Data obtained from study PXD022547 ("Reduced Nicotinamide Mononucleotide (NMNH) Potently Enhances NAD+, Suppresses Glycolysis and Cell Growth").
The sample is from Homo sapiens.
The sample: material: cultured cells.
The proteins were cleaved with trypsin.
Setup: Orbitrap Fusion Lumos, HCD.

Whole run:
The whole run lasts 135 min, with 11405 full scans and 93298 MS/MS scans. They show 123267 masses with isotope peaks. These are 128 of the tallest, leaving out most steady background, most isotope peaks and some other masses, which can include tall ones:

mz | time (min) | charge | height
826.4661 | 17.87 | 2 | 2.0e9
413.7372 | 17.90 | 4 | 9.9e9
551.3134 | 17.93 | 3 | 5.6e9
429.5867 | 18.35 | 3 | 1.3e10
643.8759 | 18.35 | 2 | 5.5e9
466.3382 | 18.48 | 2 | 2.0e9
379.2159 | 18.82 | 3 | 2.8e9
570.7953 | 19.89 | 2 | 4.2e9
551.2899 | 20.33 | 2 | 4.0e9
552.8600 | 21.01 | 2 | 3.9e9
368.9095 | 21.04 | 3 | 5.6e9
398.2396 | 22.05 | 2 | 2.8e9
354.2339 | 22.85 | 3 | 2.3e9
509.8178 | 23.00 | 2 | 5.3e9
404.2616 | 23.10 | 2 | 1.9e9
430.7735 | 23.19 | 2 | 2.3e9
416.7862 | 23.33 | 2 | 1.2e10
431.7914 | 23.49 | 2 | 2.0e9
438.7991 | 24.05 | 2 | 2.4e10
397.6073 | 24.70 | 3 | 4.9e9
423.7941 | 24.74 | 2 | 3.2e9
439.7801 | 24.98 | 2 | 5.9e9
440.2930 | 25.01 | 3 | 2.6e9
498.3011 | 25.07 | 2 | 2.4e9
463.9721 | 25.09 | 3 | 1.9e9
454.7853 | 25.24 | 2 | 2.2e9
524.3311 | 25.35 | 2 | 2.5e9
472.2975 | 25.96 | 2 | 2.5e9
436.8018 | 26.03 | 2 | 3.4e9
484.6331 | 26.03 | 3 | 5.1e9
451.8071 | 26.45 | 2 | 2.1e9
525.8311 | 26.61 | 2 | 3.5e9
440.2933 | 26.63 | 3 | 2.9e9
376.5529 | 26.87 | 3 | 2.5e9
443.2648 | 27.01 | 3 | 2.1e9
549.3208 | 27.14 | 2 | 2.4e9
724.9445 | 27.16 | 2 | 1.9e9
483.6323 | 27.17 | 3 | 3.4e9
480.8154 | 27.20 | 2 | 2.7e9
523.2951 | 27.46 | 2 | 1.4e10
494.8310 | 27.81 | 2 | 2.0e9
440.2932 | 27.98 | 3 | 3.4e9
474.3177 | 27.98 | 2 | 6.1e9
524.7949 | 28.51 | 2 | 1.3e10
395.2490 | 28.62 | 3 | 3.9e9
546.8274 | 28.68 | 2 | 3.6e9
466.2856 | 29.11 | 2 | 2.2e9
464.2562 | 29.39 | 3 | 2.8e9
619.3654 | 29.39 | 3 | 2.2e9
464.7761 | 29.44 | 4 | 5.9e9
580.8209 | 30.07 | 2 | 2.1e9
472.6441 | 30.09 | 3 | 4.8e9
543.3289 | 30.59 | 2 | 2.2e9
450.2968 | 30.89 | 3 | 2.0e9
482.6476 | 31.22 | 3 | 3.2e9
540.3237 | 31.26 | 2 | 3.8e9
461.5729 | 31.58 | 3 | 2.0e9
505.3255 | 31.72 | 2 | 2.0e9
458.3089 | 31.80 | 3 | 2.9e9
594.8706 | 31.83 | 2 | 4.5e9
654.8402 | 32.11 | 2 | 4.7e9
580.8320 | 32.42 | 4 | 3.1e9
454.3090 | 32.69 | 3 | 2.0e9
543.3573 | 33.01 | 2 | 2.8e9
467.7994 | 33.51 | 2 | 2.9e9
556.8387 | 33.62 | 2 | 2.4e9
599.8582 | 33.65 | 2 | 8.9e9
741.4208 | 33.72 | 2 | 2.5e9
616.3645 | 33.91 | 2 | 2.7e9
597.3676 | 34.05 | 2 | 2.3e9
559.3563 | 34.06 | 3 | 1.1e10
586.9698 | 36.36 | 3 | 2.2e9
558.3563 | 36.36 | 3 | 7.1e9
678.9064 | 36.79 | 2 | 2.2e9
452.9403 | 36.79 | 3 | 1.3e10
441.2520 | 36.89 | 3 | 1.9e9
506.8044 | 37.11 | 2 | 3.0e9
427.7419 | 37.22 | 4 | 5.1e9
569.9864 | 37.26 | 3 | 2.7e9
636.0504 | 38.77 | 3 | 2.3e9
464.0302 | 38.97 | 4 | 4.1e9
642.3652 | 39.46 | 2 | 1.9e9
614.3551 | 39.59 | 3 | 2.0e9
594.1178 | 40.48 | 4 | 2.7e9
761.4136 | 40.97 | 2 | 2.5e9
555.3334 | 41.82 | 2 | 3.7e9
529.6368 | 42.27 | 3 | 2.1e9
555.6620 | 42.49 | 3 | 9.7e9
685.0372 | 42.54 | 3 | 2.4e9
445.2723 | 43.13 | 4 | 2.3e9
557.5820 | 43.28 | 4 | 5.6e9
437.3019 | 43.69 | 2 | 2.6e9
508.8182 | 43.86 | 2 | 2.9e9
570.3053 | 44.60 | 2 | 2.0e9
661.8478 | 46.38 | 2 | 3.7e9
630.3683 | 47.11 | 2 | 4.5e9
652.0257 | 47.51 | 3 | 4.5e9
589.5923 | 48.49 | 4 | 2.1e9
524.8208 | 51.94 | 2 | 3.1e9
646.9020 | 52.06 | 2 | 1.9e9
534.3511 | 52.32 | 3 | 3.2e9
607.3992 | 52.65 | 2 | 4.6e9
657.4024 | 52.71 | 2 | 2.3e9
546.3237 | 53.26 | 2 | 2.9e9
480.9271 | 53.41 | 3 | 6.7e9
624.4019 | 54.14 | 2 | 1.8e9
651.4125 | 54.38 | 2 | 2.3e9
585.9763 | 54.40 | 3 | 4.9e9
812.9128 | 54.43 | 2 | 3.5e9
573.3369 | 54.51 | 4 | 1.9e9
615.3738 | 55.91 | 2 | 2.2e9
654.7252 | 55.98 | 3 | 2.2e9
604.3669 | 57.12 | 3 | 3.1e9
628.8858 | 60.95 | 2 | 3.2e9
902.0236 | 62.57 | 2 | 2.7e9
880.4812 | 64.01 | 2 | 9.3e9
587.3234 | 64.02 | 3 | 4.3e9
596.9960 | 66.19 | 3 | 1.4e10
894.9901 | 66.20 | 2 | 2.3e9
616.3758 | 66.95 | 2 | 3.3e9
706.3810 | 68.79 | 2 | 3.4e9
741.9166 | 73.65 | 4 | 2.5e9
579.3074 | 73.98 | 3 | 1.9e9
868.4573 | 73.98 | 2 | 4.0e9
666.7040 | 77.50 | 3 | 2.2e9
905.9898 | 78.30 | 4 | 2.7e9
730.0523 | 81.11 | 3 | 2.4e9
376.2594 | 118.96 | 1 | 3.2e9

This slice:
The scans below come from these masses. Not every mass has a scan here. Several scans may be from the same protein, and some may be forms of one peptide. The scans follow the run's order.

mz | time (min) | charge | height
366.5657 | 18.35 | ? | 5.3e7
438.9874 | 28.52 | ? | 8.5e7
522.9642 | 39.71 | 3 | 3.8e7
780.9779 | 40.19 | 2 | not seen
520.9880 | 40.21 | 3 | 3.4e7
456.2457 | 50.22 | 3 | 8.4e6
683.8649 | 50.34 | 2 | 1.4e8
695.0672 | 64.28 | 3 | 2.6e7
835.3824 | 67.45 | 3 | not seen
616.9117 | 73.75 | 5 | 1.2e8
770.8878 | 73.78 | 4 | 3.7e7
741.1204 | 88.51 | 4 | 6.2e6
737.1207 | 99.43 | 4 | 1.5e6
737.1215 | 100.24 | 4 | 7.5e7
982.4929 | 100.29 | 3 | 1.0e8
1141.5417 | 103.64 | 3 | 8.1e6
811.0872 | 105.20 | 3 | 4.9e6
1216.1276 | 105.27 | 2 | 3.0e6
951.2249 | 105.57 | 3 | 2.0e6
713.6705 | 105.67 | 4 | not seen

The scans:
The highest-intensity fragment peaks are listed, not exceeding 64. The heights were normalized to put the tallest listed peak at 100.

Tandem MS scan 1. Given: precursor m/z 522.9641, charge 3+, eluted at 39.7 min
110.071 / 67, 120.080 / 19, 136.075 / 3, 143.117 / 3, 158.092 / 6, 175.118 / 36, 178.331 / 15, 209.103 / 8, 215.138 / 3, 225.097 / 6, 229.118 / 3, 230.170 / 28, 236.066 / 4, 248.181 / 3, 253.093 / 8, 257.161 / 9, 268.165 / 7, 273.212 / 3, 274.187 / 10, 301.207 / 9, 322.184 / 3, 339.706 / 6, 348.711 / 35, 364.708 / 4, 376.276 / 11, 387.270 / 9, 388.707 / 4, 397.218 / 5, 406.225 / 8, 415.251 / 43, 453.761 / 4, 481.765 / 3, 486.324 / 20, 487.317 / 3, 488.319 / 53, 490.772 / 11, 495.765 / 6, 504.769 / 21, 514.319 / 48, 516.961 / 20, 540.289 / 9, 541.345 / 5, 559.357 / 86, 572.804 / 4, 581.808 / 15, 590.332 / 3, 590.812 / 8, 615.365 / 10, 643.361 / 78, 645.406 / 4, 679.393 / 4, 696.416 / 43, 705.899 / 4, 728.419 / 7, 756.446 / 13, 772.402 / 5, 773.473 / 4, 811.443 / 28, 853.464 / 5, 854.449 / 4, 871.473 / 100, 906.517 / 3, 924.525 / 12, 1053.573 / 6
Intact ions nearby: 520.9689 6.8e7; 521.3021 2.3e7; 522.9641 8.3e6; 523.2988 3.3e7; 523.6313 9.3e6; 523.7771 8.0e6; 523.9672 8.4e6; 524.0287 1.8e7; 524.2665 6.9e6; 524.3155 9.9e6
Putative peptide: [+229.1629]-ANVELDHATLVR 99%
Fragment annotation: 110.07 imm. H, 158.09 y1-NH3, 175.12 y1, 209.10 int. HA, 215.14 int. TL, 225.10 int. DH-CO, 229.12 int. VE, 230.17 cleaved tag, 253.09 int. DH, 257.16 y2-NH3, 273.21 a1, 274.19 y2, 301.21 b1, 339.71 y6-H2O^2, 348.71 y6^2, 387.27 y3, 397.22 y7-H2O^2, 406.23 y7^2, 415.25 b2, 453.76 y8-H2O^2, 486.32 a3, 488.32 y4, 495.77 b7-H2O^2, 504.77 b7^2, 514.32 b3, 516.96 precursor-H2O^3, 540.29 b8^2, 541.35 y5-H2O, 559.36 y5, 581.81 b9-H2O^2, 590.81 b9^2, 615.37 a4, 643.36 b4, 679.39 y6-NH3, 696.42 y6, 756.45 b5, 811.44 y7, 853.46 b6-H2O, 854.45 b6-NH3, 871.47 b6, 906.52 y8-H2O, 924.53 y8, 1053.57 y9

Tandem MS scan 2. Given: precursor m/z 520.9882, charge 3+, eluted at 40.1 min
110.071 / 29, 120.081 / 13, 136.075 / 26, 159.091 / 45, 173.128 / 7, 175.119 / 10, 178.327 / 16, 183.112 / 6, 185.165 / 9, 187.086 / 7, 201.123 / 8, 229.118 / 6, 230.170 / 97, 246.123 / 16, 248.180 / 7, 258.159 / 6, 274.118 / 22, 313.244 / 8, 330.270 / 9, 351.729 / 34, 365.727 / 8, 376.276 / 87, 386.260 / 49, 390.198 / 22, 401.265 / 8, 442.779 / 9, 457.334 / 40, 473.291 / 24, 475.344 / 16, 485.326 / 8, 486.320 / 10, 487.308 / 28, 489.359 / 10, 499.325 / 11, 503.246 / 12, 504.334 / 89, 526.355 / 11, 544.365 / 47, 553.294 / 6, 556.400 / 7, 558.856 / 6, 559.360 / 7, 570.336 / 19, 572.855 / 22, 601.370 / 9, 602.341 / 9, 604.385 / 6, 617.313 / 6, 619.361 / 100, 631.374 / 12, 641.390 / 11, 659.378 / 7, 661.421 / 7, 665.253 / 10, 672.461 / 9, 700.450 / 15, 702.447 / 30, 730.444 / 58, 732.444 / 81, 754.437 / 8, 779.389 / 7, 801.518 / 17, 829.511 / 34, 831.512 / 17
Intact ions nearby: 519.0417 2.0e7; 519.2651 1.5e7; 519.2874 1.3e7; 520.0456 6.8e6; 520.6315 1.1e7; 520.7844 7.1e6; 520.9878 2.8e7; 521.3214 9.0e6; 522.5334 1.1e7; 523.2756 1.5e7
Putative peptide: VK[+229.1629]SWVIDQK[+229.1629] 99%
Fragment annotation: 159.09 imm. W, 201.12 int. ID-CO, 229.12 int. ID, 230.17 cleaved tag, 246.12 int. SW-CO, 274.12 int. SW, 365.73 b4^2, 376.28 y1, 457.33 b2, 486.32 y2-H2O, 487.31 y2-NH3, 504.33 y2, 526.36 b3-H2O, 544.37 b3, 619.36 y3, 631.37 int. K[+229.1629]SW, 702.45 a4, 730.44 b4, 732.44 y4, 801.52 a5, 829.51 b5, 831.51 y5

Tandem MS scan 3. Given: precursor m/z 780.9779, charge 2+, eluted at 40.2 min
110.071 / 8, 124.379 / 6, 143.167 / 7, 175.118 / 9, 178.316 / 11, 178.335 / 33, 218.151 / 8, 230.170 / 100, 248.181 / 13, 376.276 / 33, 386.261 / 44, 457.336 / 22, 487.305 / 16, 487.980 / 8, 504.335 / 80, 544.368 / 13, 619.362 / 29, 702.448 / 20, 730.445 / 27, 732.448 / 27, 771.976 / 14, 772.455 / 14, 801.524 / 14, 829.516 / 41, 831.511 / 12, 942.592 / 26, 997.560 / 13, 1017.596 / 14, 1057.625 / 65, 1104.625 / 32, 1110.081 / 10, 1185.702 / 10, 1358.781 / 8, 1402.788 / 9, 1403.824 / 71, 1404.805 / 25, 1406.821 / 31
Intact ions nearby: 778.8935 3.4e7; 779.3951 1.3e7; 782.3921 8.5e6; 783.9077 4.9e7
The same neutral mass as scan 2, in a different charge state and at about the same time. Recurring here: scan 2's b3, b4, b5, y1, y2, y3, y4 and y5.
Putative peptide: VK[+229.1629]SWVIDQK[+229.1629] 99%
Fragment annotation: 230.17 cleaved tag, 376.28 y1, 457.34 b2, 487.31 y2-NH3, 504.34 y2, 544.37 b3, 619.36 y3, 702.45 a4, 730.45 b4, 732.45 y4, 771.98 precursor-H2O^2, 801.52 a5, 829.52 b5, 831.51 y5, 942.59 b6, 1017.60 y6, 1057.63 b7, 1104.63 y7

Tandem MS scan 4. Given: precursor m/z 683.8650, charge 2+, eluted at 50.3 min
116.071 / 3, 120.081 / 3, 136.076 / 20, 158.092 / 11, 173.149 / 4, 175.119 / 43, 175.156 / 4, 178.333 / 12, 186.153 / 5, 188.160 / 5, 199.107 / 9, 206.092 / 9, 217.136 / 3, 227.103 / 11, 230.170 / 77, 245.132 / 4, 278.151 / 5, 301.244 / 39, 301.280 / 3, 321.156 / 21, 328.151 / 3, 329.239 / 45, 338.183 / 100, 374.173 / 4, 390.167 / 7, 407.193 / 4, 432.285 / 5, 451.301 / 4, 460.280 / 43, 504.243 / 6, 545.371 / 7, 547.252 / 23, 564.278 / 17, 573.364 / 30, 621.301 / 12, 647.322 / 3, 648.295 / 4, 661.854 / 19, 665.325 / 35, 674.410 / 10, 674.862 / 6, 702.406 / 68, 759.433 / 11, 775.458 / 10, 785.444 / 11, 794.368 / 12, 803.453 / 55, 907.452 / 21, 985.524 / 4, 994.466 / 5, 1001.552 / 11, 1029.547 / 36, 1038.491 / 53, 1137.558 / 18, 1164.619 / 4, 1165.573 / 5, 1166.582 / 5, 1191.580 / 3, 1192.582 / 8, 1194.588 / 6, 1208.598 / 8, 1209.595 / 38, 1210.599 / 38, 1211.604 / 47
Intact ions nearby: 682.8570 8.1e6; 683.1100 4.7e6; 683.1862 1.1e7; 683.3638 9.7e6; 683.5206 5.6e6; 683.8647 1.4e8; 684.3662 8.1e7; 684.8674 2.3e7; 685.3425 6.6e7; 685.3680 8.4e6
Putative peptide: [+229.1629]-VMLETPEYR 99%
Fragment annotation: 136.08 imm. Y, 158.09 y1-NH3, 175.12 y1, 199.11 int. TP, 217.14 int. ML-CO, 227.10 int. PE, 230.17 cleaved tag, 245.13 int. ML, 301.24 a1, 321.16 y2-NH3, 328.15 int. ETP, 329.24 b1, 338.18 y2, 374.17 int. MLE, 390.17 int. PEY, 432.29 a2, 460.28 b2, 545.37 a3, 547.25 y4-NH3, 564.28 y4, 573.36 b3, 648.30 y5-NH3, 665.33 y5, 674.41 a4, 674.86 precursor-H2O^2, 702.41 b4, 775.46 a5, 785.44 b5-H2O, 794.37 y6, 803.45 b5, 907.45 y7, 1001.55 a7, 1029.55 b7, 1038.49 y8

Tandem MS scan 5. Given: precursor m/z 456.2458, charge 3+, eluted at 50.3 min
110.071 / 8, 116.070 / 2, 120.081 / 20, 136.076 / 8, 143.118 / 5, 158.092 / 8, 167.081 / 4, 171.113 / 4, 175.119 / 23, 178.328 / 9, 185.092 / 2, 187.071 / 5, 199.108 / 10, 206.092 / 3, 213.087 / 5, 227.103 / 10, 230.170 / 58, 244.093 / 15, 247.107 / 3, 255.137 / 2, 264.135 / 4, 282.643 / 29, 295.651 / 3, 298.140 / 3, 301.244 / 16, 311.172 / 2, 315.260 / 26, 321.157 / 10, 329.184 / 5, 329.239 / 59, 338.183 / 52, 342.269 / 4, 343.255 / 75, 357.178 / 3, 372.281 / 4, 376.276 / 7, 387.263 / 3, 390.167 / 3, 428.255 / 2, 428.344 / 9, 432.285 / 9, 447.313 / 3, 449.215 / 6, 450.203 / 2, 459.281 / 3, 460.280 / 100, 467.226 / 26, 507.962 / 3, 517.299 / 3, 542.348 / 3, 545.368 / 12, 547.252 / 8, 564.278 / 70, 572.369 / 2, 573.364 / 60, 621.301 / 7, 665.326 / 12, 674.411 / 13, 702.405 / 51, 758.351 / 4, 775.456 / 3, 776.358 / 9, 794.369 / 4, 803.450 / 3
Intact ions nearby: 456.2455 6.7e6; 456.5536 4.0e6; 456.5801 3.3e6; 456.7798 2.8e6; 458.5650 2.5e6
The same neutral mass as scan 4, at another charge and at about the same time. Recurring here: scan 4's b3, b4, b5, y1, y2, y4, y5 and y6.
Putative peptide: [+229.1629]-VMLETPEYR 99%
Fragment annotation: 136.08 imm. Y, 158.09 y1-NH3, 171.11 int. TP-CO, 175.12 y1, 199.11 int. TP, 227.10 int. PE, 230.17 cleaved tag, 282.64 y4^2, 301.24 a1, 321.16 y2-NH3, 329.24 b1, 338.18 y2, 390.17 int. PEY, 432.29 a2, 449.22 y3-H2O, 450.20 y3-NH3, 460.28 b2, 467.23 y3, 545.37 a3, 547.25 y4-NH3, 564.28 y4, 573.36 b3, 665.33 y5, 674.41 a4, 702.41 b4, 775.46 a5, 776.36 y6-H2O, 794.37 y6, 803.45 b5

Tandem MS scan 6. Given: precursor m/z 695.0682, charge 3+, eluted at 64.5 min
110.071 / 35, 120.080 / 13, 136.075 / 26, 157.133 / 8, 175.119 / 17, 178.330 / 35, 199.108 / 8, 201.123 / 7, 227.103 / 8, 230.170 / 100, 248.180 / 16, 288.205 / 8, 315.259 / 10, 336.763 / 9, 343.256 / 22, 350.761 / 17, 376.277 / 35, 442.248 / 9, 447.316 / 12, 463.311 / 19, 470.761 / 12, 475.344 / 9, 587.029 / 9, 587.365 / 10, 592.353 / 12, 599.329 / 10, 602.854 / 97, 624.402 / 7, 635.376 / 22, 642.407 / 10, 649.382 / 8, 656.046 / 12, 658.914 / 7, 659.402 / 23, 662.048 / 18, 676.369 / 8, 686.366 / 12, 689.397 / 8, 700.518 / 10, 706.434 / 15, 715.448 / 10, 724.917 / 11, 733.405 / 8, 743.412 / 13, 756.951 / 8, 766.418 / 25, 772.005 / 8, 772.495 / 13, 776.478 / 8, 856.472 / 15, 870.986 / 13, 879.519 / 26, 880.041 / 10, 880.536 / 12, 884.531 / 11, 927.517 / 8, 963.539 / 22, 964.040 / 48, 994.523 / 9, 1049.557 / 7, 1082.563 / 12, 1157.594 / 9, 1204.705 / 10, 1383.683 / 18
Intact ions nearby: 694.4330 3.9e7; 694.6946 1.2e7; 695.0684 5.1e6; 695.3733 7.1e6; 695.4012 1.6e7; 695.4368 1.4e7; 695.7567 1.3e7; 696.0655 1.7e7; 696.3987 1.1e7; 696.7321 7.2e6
Putative peptide: [+229.1629]-LK[+229.1629]PEYDIMC[+57.0215]K[+229.1629]V 99%
Fragment annotation: 136.08 imm. Y, 230.17 cleaved tag, 315.26 a1, 343.26 b1, 350.76 b2^2, 475.34 y2, 602.85 b6^2, 635.38 y3, 659.40 b7^2, 689.40 precursor-NH3^3, 700.52 b2, 724.92 b8^2, 766.42 y4, 870.99 y10^2, 994.52 y6, 1157.59 y7, 1204.71 b6, 1383.68 y9

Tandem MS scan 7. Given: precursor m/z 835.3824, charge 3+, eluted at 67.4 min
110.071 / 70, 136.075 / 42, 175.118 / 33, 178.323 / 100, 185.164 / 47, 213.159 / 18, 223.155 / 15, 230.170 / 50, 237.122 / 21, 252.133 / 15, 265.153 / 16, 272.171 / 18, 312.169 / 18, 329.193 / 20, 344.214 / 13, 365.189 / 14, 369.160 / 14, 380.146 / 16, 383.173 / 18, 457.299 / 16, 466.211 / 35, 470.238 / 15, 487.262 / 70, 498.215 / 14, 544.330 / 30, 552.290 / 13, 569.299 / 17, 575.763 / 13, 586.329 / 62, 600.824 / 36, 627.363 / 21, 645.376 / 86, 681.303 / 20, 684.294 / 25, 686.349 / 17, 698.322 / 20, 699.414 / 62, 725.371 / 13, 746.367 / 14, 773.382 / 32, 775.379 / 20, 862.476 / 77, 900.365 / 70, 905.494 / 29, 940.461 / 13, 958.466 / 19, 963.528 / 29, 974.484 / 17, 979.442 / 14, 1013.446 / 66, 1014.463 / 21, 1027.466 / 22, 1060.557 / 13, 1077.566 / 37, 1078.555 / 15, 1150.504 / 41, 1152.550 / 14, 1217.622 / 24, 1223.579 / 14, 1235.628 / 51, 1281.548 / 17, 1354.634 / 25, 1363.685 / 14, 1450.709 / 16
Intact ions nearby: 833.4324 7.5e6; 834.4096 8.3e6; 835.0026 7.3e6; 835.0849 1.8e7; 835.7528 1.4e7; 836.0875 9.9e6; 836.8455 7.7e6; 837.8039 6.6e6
Putative peptide: [+229.1629]-NISTPYSC[+57.0215]AMHLSEWYC[+57.0215]R 99%
Fragment annotation: 110.07 imm. H, 136.08 imm. Y, 175.12 y1, 230.17 cleaved tag, 344.21 b1, 457.30 b2, 498.22 y3, 544.33 b3, 575.76 y8^2, 627.36 b4-H2O, 645.38 b4, 684.29 y4, 900.37 y6, 905.49 b6, 1013.45 y7, 1150.50 y8, 1152.55 b8, 1223.58 b9, 1281.55 y9, 1354.63 b10

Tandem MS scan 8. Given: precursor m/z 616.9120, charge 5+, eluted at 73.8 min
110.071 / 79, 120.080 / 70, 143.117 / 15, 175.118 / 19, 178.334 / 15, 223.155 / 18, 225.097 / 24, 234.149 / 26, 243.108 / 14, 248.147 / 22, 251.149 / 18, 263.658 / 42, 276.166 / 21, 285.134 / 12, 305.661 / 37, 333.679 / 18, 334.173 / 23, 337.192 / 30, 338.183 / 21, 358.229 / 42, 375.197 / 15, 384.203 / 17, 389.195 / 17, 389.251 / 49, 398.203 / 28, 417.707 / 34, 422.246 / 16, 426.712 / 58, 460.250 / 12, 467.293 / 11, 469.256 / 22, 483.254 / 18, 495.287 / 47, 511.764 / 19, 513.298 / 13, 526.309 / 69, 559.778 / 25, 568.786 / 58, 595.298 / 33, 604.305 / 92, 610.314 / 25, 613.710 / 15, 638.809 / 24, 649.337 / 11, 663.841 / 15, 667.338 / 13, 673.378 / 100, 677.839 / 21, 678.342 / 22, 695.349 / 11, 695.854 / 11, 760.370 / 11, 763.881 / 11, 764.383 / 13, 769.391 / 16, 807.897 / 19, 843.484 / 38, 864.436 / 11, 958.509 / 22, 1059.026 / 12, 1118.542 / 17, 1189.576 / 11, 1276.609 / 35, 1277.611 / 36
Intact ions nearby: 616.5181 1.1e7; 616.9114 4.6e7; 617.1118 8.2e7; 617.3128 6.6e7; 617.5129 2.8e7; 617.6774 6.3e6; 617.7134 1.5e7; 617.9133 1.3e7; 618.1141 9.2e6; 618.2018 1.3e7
Putative peptide: [+229.1629]-GAHN[+0.9840]GQGLGNAFLSHISAC[+57.0215]DGIFHLTR 99%
Fragment annotation: 110.07 imm. H, 120.08 imm. F, 175.12 y1, 223.16 int. HI-CO, 225.10 int. SH, 243.11 int. GQG, 248.15 b3^2, 251.15 int. HI, 263.66 y4^2, 276.17 y2, 285.13 int. FH, 305.66 b4^2, 334.17 b5^2, 337.19 y5^2, 338.18 int. LSH, 358.23 b2, 389.20 b6-H2O^2, 389.25 y3, 398.20 b6^2, 417.71 b7-H2O^2, 422.25 y7^2, 426.71 b7^2, 467.29 a3, 483.25 b8^2, 495.29 b3, 511.76 b9^2, 526.31 y4, 559.78 y9^2, 568.79 b10^2, 595.30 y10^2, 604.31 b11^2, 610.31 b4, 638.81 y11^2, 667.34 b5, 673.38 y5, 677.84 b12^2, 678.34 b12^2 M+1, 695.35 y12^2, 695.85 y12^2 M+1, 763.88 y13^2, 764.38 y13^2 M+1, 769.39 b14-NH3^2, 843.48 y7, 958.51 y8, 1118.54 y9, 1189.58 y10, 1276.61 y11, 1277.61 y11 M+1

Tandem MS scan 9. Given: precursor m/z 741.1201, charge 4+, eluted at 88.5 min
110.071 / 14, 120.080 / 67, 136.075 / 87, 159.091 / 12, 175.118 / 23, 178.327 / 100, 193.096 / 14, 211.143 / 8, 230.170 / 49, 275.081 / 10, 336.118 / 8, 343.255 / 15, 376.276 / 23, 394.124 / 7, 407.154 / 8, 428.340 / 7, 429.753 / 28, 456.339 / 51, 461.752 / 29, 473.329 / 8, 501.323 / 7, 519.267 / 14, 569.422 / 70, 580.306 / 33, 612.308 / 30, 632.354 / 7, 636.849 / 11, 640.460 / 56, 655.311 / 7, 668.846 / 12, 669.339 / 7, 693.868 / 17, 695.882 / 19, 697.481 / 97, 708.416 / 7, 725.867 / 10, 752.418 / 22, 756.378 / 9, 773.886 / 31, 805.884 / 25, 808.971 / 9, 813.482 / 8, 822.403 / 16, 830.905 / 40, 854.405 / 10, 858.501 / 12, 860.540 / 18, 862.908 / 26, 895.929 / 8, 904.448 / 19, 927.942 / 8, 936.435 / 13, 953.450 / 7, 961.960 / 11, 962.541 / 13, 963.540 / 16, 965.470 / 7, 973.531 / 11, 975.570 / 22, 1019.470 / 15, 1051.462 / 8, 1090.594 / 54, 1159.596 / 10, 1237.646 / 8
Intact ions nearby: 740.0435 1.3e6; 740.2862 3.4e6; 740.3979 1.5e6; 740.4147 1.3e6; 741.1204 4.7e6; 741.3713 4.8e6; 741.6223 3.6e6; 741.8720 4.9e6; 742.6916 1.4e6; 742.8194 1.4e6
Putative peptide: [+229.1629]-LLLAGYDDFNC[+57.0215]NIWDAM[+15.9949]K[+229.1629]GDR 99%
Fragment annotation: 120.08 imm. F, 136.08 imm. Y, 159.09 imm. W, 175.12 y1, 230.17 cleaved tag, 275.08 int. NC[+57.0215], 336.12 int. GYD, 343.26 b1, 394.12 int. YDD, 407.15 int. AGYD, 428.34 a2, 429.75 y6-CH4SO^2, 456.34 b2, 461.75 y6^2, 519.27 y7^2, 569.42 b3, 580.31 y8-CH4SO^2, 612.31 y8^2, 636.85 y9-CH4SO^2, 640.46 b4, 668.85 y9^2, 693.87 y10-CH4SO^2, 697.48 b5, 725.87 y10^2, 773.89 y11-CH4SO^2, 805.88 y11^2, 830.91 y12-CH4SO^2, 858.50 y6-CH4SO, 860.54 b6, 862.91 y12^2, 936.44 y13^2, 973.53 y7-CH4SO, 975.57 b7, 1019.47 y15-CH4SO^2, 1051.46 y15^2, 1090.59 b8

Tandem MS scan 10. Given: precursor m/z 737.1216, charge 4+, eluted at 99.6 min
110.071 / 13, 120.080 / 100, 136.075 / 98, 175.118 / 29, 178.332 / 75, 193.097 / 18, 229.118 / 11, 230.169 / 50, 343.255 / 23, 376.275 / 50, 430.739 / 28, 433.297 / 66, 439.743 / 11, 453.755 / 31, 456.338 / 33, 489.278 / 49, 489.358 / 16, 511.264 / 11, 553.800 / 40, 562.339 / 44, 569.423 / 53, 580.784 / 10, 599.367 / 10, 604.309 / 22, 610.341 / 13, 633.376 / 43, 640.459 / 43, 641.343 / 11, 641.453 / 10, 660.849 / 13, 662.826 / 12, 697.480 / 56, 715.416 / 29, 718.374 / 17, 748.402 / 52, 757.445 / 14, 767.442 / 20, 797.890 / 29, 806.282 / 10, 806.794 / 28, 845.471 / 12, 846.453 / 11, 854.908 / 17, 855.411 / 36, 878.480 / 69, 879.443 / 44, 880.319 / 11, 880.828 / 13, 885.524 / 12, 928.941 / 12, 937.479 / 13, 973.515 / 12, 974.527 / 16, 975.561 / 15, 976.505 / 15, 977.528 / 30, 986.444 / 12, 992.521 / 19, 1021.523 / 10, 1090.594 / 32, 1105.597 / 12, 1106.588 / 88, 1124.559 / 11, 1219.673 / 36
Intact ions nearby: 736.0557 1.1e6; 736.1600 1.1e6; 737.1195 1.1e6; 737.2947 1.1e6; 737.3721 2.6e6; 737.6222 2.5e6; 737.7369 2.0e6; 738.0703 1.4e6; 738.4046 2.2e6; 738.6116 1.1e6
Against scan 9, the neutral mass is about 15.99 Da lighter. Recurring here: that scan's b1, b2, b3, b4, b5, b7, b8 and y1. Moved by the same mass, divided by the ion's charge: that scan's y6^2 to 453.76, y7^2 to 511.26, y8^2 to 604.31, y9^2 to 660.85, y11^2 to 797.89.
Putative peptide: [+229.1629]-LLLAGYDDFNC[+57.0215]NIWDAMK[+229.1629]GDR 99%
Fragment annotation: 120.08 imm. F, 136.08 imm. Y, 175.12 y1, 230.17 cleaved tag, 343.26 b1, 453.76 y6^2, 456.34 b2, 511.26 y7^2, 569.42 b3, 604.31 y8^2, 640.46 b4, 660.85 y9^2, 697.48 b5, 797.89 y11^2, 854.91 y12^2, 975.56 b7, 1021.52 y7, 1090.59 b8
Probably mixed in: [+229.1629]-VGEVTYVELLMDAEGK[+229.1629], 3+, precursor 737.74. Ions: 376.28 y1, 433.30 y2, 562.34 y3, 633.38 y4, 715.42 b5, 748.40 y5, 878.48 b6, 879.44 y6, 992.52 y7, 1106.59 b8, 1219.67 b9

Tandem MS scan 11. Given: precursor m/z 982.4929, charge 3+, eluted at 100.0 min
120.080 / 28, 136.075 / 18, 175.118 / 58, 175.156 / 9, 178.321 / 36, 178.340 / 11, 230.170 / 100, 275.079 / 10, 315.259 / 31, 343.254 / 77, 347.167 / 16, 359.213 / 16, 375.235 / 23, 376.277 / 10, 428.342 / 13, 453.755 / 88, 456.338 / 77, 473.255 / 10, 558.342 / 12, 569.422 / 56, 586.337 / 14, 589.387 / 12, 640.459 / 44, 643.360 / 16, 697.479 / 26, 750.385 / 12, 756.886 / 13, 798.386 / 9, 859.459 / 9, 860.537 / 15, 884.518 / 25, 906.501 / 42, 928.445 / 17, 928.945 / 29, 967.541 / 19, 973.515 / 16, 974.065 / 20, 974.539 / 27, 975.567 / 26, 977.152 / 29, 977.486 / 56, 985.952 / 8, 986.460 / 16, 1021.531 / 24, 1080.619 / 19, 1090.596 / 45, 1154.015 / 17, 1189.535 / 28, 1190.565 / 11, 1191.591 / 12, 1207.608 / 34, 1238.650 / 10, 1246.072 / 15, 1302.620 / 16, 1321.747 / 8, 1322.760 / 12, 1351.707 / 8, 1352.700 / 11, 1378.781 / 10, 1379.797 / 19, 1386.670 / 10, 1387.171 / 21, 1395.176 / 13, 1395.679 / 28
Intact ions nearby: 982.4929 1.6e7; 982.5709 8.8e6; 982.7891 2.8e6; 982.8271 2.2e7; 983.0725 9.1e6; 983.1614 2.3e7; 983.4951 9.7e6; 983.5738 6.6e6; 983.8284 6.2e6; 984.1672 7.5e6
Same neutral mass as scan 10, at another charge and at about the same time. Shared peaks include that scan's b3, b4, b5, b7, b8, y1, y6^2 and y7.
Putative peptide: [+229.1629]-LLLAGYDDFNC[+57.0215]NIWDAMK[+229.1629]GDR 99%
Fragment annotation: 120.08 imm. F, 136.08 imm. Y, 175.12 y1, 230.17 cleaved tag, 275.08 int. NC[+57.0215], 315.26 a1, 343.25 b1, 347.17 y3, 428.34 a2, 453.76 y6^2, 456.34 b2, 569.42 b3, 640.46 b4, 697.48 b5, 860.54 b6, 906.50 y6, 928.45 y13^2, 928.95 y13^2 M+1, 975.57 b7, 985.95 y14^2, 986.46 y14^2 M+1, 1021.53 y7, 1090.60 b8, 1207.61 y8, 1351.71 b10, 1352.70 b10 M+1
Probably mixed in: [+229.1629]-EGGLGPLNIPLLADVTR, 2+, precursor 982.57. Ions: 375.24 y3, 473.26 b3, 586.34 b4, 643.36 b5, 884.52 y8, 967.54 b8, 1080.62 b9

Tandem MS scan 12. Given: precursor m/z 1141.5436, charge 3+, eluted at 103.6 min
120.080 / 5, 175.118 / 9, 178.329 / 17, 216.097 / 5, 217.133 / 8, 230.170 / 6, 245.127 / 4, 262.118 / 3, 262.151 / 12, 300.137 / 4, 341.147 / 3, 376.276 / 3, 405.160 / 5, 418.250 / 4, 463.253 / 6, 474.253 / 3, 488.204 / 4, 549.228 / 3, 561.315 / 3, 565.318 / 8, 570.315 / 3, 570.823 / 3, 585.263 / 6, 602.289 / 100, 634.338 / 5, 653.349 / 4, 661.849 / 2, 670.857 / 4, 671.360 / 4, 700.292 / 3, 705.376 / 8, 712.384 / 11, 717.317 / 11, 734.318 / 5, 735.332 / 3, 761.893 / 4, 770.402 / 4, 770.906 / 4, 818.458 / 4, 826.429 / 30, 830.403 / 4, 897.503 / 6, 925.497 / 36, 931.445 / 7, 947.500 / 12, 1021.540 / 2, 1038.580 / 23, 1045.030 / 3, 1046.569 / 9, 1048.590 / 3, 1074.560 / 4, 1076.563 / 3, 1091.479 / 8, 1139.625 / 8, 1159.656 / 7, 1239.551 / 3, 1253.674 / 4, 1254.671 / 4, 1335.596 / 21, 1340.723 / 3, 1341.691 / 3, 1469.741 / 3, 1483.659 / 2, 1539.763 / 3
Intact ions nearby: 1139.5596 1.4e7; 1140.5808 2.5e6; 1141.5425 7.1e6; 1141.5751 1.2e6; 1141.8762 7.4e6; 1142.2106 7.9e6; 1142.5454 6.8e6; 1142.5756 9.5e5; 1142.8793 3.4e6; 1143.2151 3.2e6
Putative peptide: [+229.1629]-STFFNVLTNSQASAENFPFC[+57.0215]TIDPNESR 99%
Fragment annotation: 120.08 imm. F, 175.12 y1, 216.10 int. TN, 230.17 cleaved tag, 245.13 y2-NH3, 262.12 int. FN, 262.15 y2, 341.15 int. PNE, 405.16 int. PFC[+57.0215], 418.25 b2, 488.20 y4-NH3, 565.32 b3, 585.26 y5-NH3, 602.29 y5, 700.29 y6-NH3, 712.38 b4, 717.32 y6, 734.32 int. PFC[+57.0215]TID, 826.43 b5, 830.40 y7, 897.50 a6, 925.50 b6, 931.45 y8, 1038.58 b7, 1091.48 y9, 1139.63 b8, 1253.67 b9, 1254.67 b9 M+1, 1335.60 y11

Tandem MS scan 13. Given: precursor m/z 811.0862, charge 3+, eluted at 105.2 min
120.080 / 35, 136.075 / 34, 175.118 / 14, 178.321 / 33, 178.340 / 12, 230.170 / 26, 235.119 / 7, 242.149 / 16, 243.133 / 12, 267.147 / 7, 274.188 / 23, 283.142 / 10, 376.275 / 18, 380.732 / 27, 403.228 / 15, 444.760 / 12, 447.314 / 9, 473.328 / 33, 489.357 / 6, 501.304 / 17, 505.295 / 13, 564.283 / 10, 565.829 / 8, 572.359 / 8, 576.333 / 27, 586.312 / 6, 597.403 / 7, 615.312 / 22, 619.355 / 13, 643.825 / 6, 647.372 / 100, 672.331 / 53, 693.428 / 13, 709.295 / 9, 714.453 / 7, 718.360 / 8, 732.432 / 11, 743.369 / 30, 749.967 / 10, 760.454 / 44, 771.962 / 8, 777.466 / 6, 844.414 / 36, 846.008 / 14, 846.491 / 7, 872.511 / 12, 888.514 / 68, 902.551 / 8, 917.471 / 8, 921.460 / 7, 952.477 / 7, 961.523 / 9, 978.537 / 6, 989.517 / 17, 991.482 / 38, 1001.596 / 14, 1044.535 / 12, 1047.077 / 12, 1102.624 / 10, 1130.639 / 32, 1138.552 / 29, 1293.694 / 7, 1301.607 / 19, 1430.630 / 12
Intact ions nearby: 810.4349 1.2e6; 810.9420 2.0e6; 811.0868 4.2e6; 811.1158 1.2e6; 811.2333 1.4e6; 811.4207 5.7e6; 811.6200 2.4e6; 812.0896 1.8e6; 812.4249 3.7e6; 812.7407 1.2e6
Putative peptide: [+229.1629]-AGFAALQLEYFFTAGPDEVR 99%
Fragment annotation: 120.08 imm. F, 136.08 imm. Y, 175.12 y1, 230.17 cleaved tag, 242.15 int. LQ, 243.13 int. LE, 274.19 y2, 403.23 y3, 505.30 b3, 576.33 b4, 615.31 y5, 647.37 b5, 672.33 y6, 743.37 y7, 760.45 b6, 844.41 y8, 888.51 b7, 991.48 y9, 1001.60 b8, 1130.64 b9, 1138.55 y10, 1293.69 b10, 1301.61 y11

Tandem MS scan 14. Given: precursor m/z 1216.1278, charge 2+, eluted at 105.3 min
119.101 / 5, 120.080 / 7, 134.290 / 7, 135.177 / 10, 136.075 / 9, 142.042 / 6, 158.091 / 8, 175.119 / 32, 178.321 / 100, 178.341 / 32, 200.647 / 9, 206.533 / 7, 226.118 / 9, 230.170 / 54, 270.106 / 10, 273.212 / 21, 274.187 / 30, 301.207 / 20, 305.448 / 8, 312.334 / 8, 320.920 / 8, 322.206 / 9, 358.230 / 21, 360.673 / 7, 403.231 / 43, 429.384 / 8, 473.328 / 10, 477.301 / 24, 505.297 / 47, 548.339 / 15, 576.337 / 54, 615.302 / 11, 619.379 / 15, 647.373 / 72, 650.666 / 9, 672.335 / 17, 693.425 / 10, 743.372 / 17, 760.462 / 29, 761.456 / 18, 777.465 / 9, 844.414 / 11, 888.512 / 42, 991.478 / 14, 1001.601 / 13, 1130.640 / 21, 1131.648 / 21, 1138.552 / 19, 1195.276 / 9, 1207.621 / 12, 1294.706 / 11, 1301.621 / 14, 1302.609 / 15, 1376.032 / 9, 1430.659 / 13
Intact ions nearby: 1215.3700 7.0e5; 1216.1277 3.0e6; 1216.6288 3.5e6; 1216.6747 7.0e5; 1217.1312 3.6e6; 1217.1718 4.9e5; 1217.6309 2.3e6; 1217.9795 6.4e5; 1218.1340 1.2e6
The same neutral mass as scan 13, in a different charge state and at about the same time. Recurring here: scan 13's y3, y5, y6, y7, y8, y9, y10 and y11.
Putative peptide: [+229.1629]-AGFAALQLEYFFTAGPDEVR 99%
Fragment annotation: 120.08 imm. F, 136.08 imm. Y, 158.09 y1-NH3, 175.12 y1, 226.12 int. AGP, 230.17 cleaved tag, 273.21 a1, 274.19 y2, 301.21 b1, 358.23 b2, 403.23 y3, 477.30 a3, 505.30 b3, 548.34 a4, 576.34 b4, 615.30 y5, 619.38 a5, 647.37 b5, 672.34 y6, 743.37 y7, 760.46 b6, 844.41 y8, 888.51 b7, 991.48 y9, 1001.60 b8, 1130.64 b9, 1131.65 b9 M+1, 1138.55 y10, 1207.62 precursor-NH3^2, 1301.62 y11, 1430.66 y12

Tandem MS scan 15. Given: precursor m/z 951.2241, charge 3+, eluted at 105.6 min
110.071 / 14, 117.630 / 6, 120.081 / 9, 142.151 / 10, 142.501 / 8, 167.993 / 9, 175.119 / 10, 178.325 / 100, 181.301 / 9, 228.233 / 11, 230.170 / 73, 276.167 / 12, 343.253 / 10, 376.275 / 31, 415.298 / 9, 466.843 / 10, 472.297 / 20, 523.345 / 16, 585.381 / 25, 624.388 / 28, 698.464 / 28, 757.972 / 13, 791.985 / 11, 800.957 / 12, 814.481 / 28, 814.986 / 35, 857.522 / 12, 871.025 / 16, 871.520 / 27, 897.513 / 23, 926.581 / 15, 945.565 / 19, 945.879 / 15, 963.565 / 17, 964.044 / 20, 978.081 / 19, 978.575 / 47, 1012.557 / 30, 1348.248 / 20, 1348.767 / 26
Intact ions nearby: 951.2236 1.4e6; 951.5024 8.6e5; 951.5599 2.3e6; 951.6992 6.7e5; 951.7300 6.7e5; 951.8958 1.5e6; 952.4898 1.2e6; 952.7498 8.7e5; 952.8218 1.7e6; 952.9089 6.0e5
Putative peptide: [+229.1629]-LELLIDK[+229.1629]TENLVDSSVTFK[+229.1629] 99%
Fragment annotation: 120.08 imm. F, 230.17 cleaved tag, 343.25 b1, 376.28 y1, 472.30 b2, 523.35 y2, 585.38 b3, 624.39 y3, 698.46 b4, 814.48 b10^2, 814.99 b10^2 M+1, 871.03 b11^2, 871.52 b11^2 M+1, 897.51 y6, 926.58 b6, 945.57 precursor-NH3^3, 963.57 y13^2, 978.08 b13^2, 1012.56 y7

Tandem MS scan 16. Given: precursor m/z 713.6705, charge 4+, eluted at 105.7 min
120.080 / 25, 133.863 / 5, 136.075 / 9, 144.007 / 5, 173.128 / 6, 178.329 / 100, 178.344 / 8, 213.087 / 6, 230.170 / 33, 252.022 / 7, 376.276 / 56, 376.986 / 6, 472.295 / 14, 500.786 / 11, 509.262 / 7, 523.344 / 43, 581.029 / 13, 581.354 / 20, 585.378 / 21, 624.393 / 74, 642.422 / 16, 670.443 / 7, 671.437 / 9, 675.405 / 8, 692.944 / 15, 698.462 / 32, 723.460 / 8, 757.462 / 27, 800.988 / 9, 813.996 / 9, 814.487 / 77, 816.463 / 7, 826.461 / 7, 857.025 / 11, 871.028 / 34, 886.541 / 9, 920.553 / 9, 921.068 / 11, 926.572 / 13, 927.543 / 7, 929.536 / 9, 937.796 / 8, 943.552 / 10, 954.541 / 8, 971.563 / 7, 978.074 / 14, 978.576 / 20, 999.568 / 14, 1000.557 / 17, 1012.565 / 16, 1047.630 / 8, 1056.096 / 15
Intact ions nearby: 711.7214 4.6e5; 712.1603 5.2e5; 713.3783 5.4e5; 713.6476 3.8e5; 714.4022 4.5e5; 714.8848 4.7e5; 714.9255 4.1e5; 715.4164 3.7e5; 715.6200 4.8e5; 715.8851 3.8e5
Same neutral mass as scan 15, at another charge and at about the same time. The peaks in common include scan 15's b6, b10^2, b11^2, b13^2, y1, y2, y3 and y7.
Putative peptide: [+229.1629]-LELLIDK[+229.1629]TENLVDSSVTFK[+229.1629] 99%
Fragment annotation: 120.08 imm. F, 230.17 cleaved tag, 376.28 y1, 472.30 b2, 523.34 y2, 585.38 b3, 624.39 y3, 642.42 b7^2, 692.94 b8^2, 698.46 b4, 723.46 y4, 757.46 b9^2, 814.49 b10^2, 871.03 b11^2, 920.55 b12^2, 926.57 b6, 954.54 y13-H2O^2, 978.07 b13^2, 978.58 b13^2 M+1, 1012.57 y7, 1056.10 b15-H2O^2

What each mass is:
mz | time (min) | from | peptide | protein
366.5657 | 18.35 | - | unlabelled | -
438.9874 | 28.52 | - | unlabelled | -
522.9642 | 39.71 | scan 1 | [+229.1629]-ANVELDHATLVR | TBL2
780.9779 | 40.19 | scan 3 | VK[+229.1629]SWVIDQK[+229.1629] | OLA1
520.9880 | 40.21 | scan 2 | VK[+229.1629]SWVIDQK[+229.1629] | OLA1
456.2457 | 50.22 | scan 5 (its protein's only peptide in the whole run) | [+229.1629]-VMLETPEYR | CYRIA (or a close relative) (rests on one peptide)
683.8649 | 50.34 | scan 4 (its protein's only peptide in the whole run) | [+229.1629]-VMLETPEYR | CYRIA (or a close relative) (rests on one peptide)
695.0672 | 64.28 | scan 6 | [+229.1629]-LK[+229.1629]PEYDIMC[+57.0215]K[+229.1629]V | OLA1
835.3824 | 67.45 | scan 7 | [+229.1629]-NISTPYSC[+57.0215]AMHLSEWYC[+57.0215]R | MRPL39
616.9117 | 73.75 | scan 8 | [+229.1629]-GAHN[+0.9840]GQGLGNAFLSHISAC[+57.0215]DGIFHLTR | OLA1
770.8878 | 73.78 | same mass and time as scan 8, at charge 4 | [+229.1629]-GAHN[+0.9840]GQGLGNAFLSHISAC[+57.0215]DGIFHLTR | OLA1
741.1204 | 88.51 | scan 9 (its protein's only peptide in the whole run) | [+229.1629]-LLLAGYDDFNC[+57.0215]NIWDAM[+15.9949]K[+229.1629]GDR | GNB2 (rests on one peptide)
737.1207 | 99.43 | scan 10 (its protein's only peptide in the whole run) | [+229.1629]-LLLAGYDDFNC[+57.0215]NIWDAMK[+229.1629]GDR | GNB2 (rests on one peptide)
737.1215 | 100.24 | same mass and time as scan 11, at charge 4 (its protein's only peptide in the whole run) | [+229.1629]-LLLAGYDDFNC[+57.0215]NIWDAMK[+229.1629]GDR | GNB2 (rests on one peptide)
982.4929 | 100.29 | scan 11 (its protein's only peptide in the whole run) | [+229.1629]-LLLAGYDDFNC[+57.0215]NIWDAMK[+229.1629]GDR | GNB2 (rests on one peptide)
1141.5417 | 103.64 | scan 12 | [+229.1629]-STFFNVLTNSQASAENFPFC[+57.0215]TIDPNESR | OLA1
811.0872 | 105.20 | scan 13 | [+229.1629]-AGFAALQLEYFFTAGPDEVR | OLA1
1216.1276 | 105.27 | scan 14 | [+229.1629]-AGFAALQLEYFFTAGPDEVR | OLA1
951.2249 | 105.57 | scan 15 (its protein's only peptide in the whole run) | [+229.1629]-LELLIDK[+229.1629]TENLVDSSVTFK[+229.1629] | VAMP7 (rests on one peptide)
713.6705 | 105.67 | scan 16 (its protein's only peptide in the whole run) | [+229.1629]-LELLIDK[+229.1629]TENLVDSSVTFK[+229.1629] | VAMP7 (rests on one peptide)

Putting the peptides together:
- Scans 2, 3, 6, 8, 12, 13 and 14: 5 peptides of Obg-like ATPase 1 (OLA1, Q9NTK5). These scans cover residues 36-63, 99-125, 179-197 and 298-317 of its 396 residues.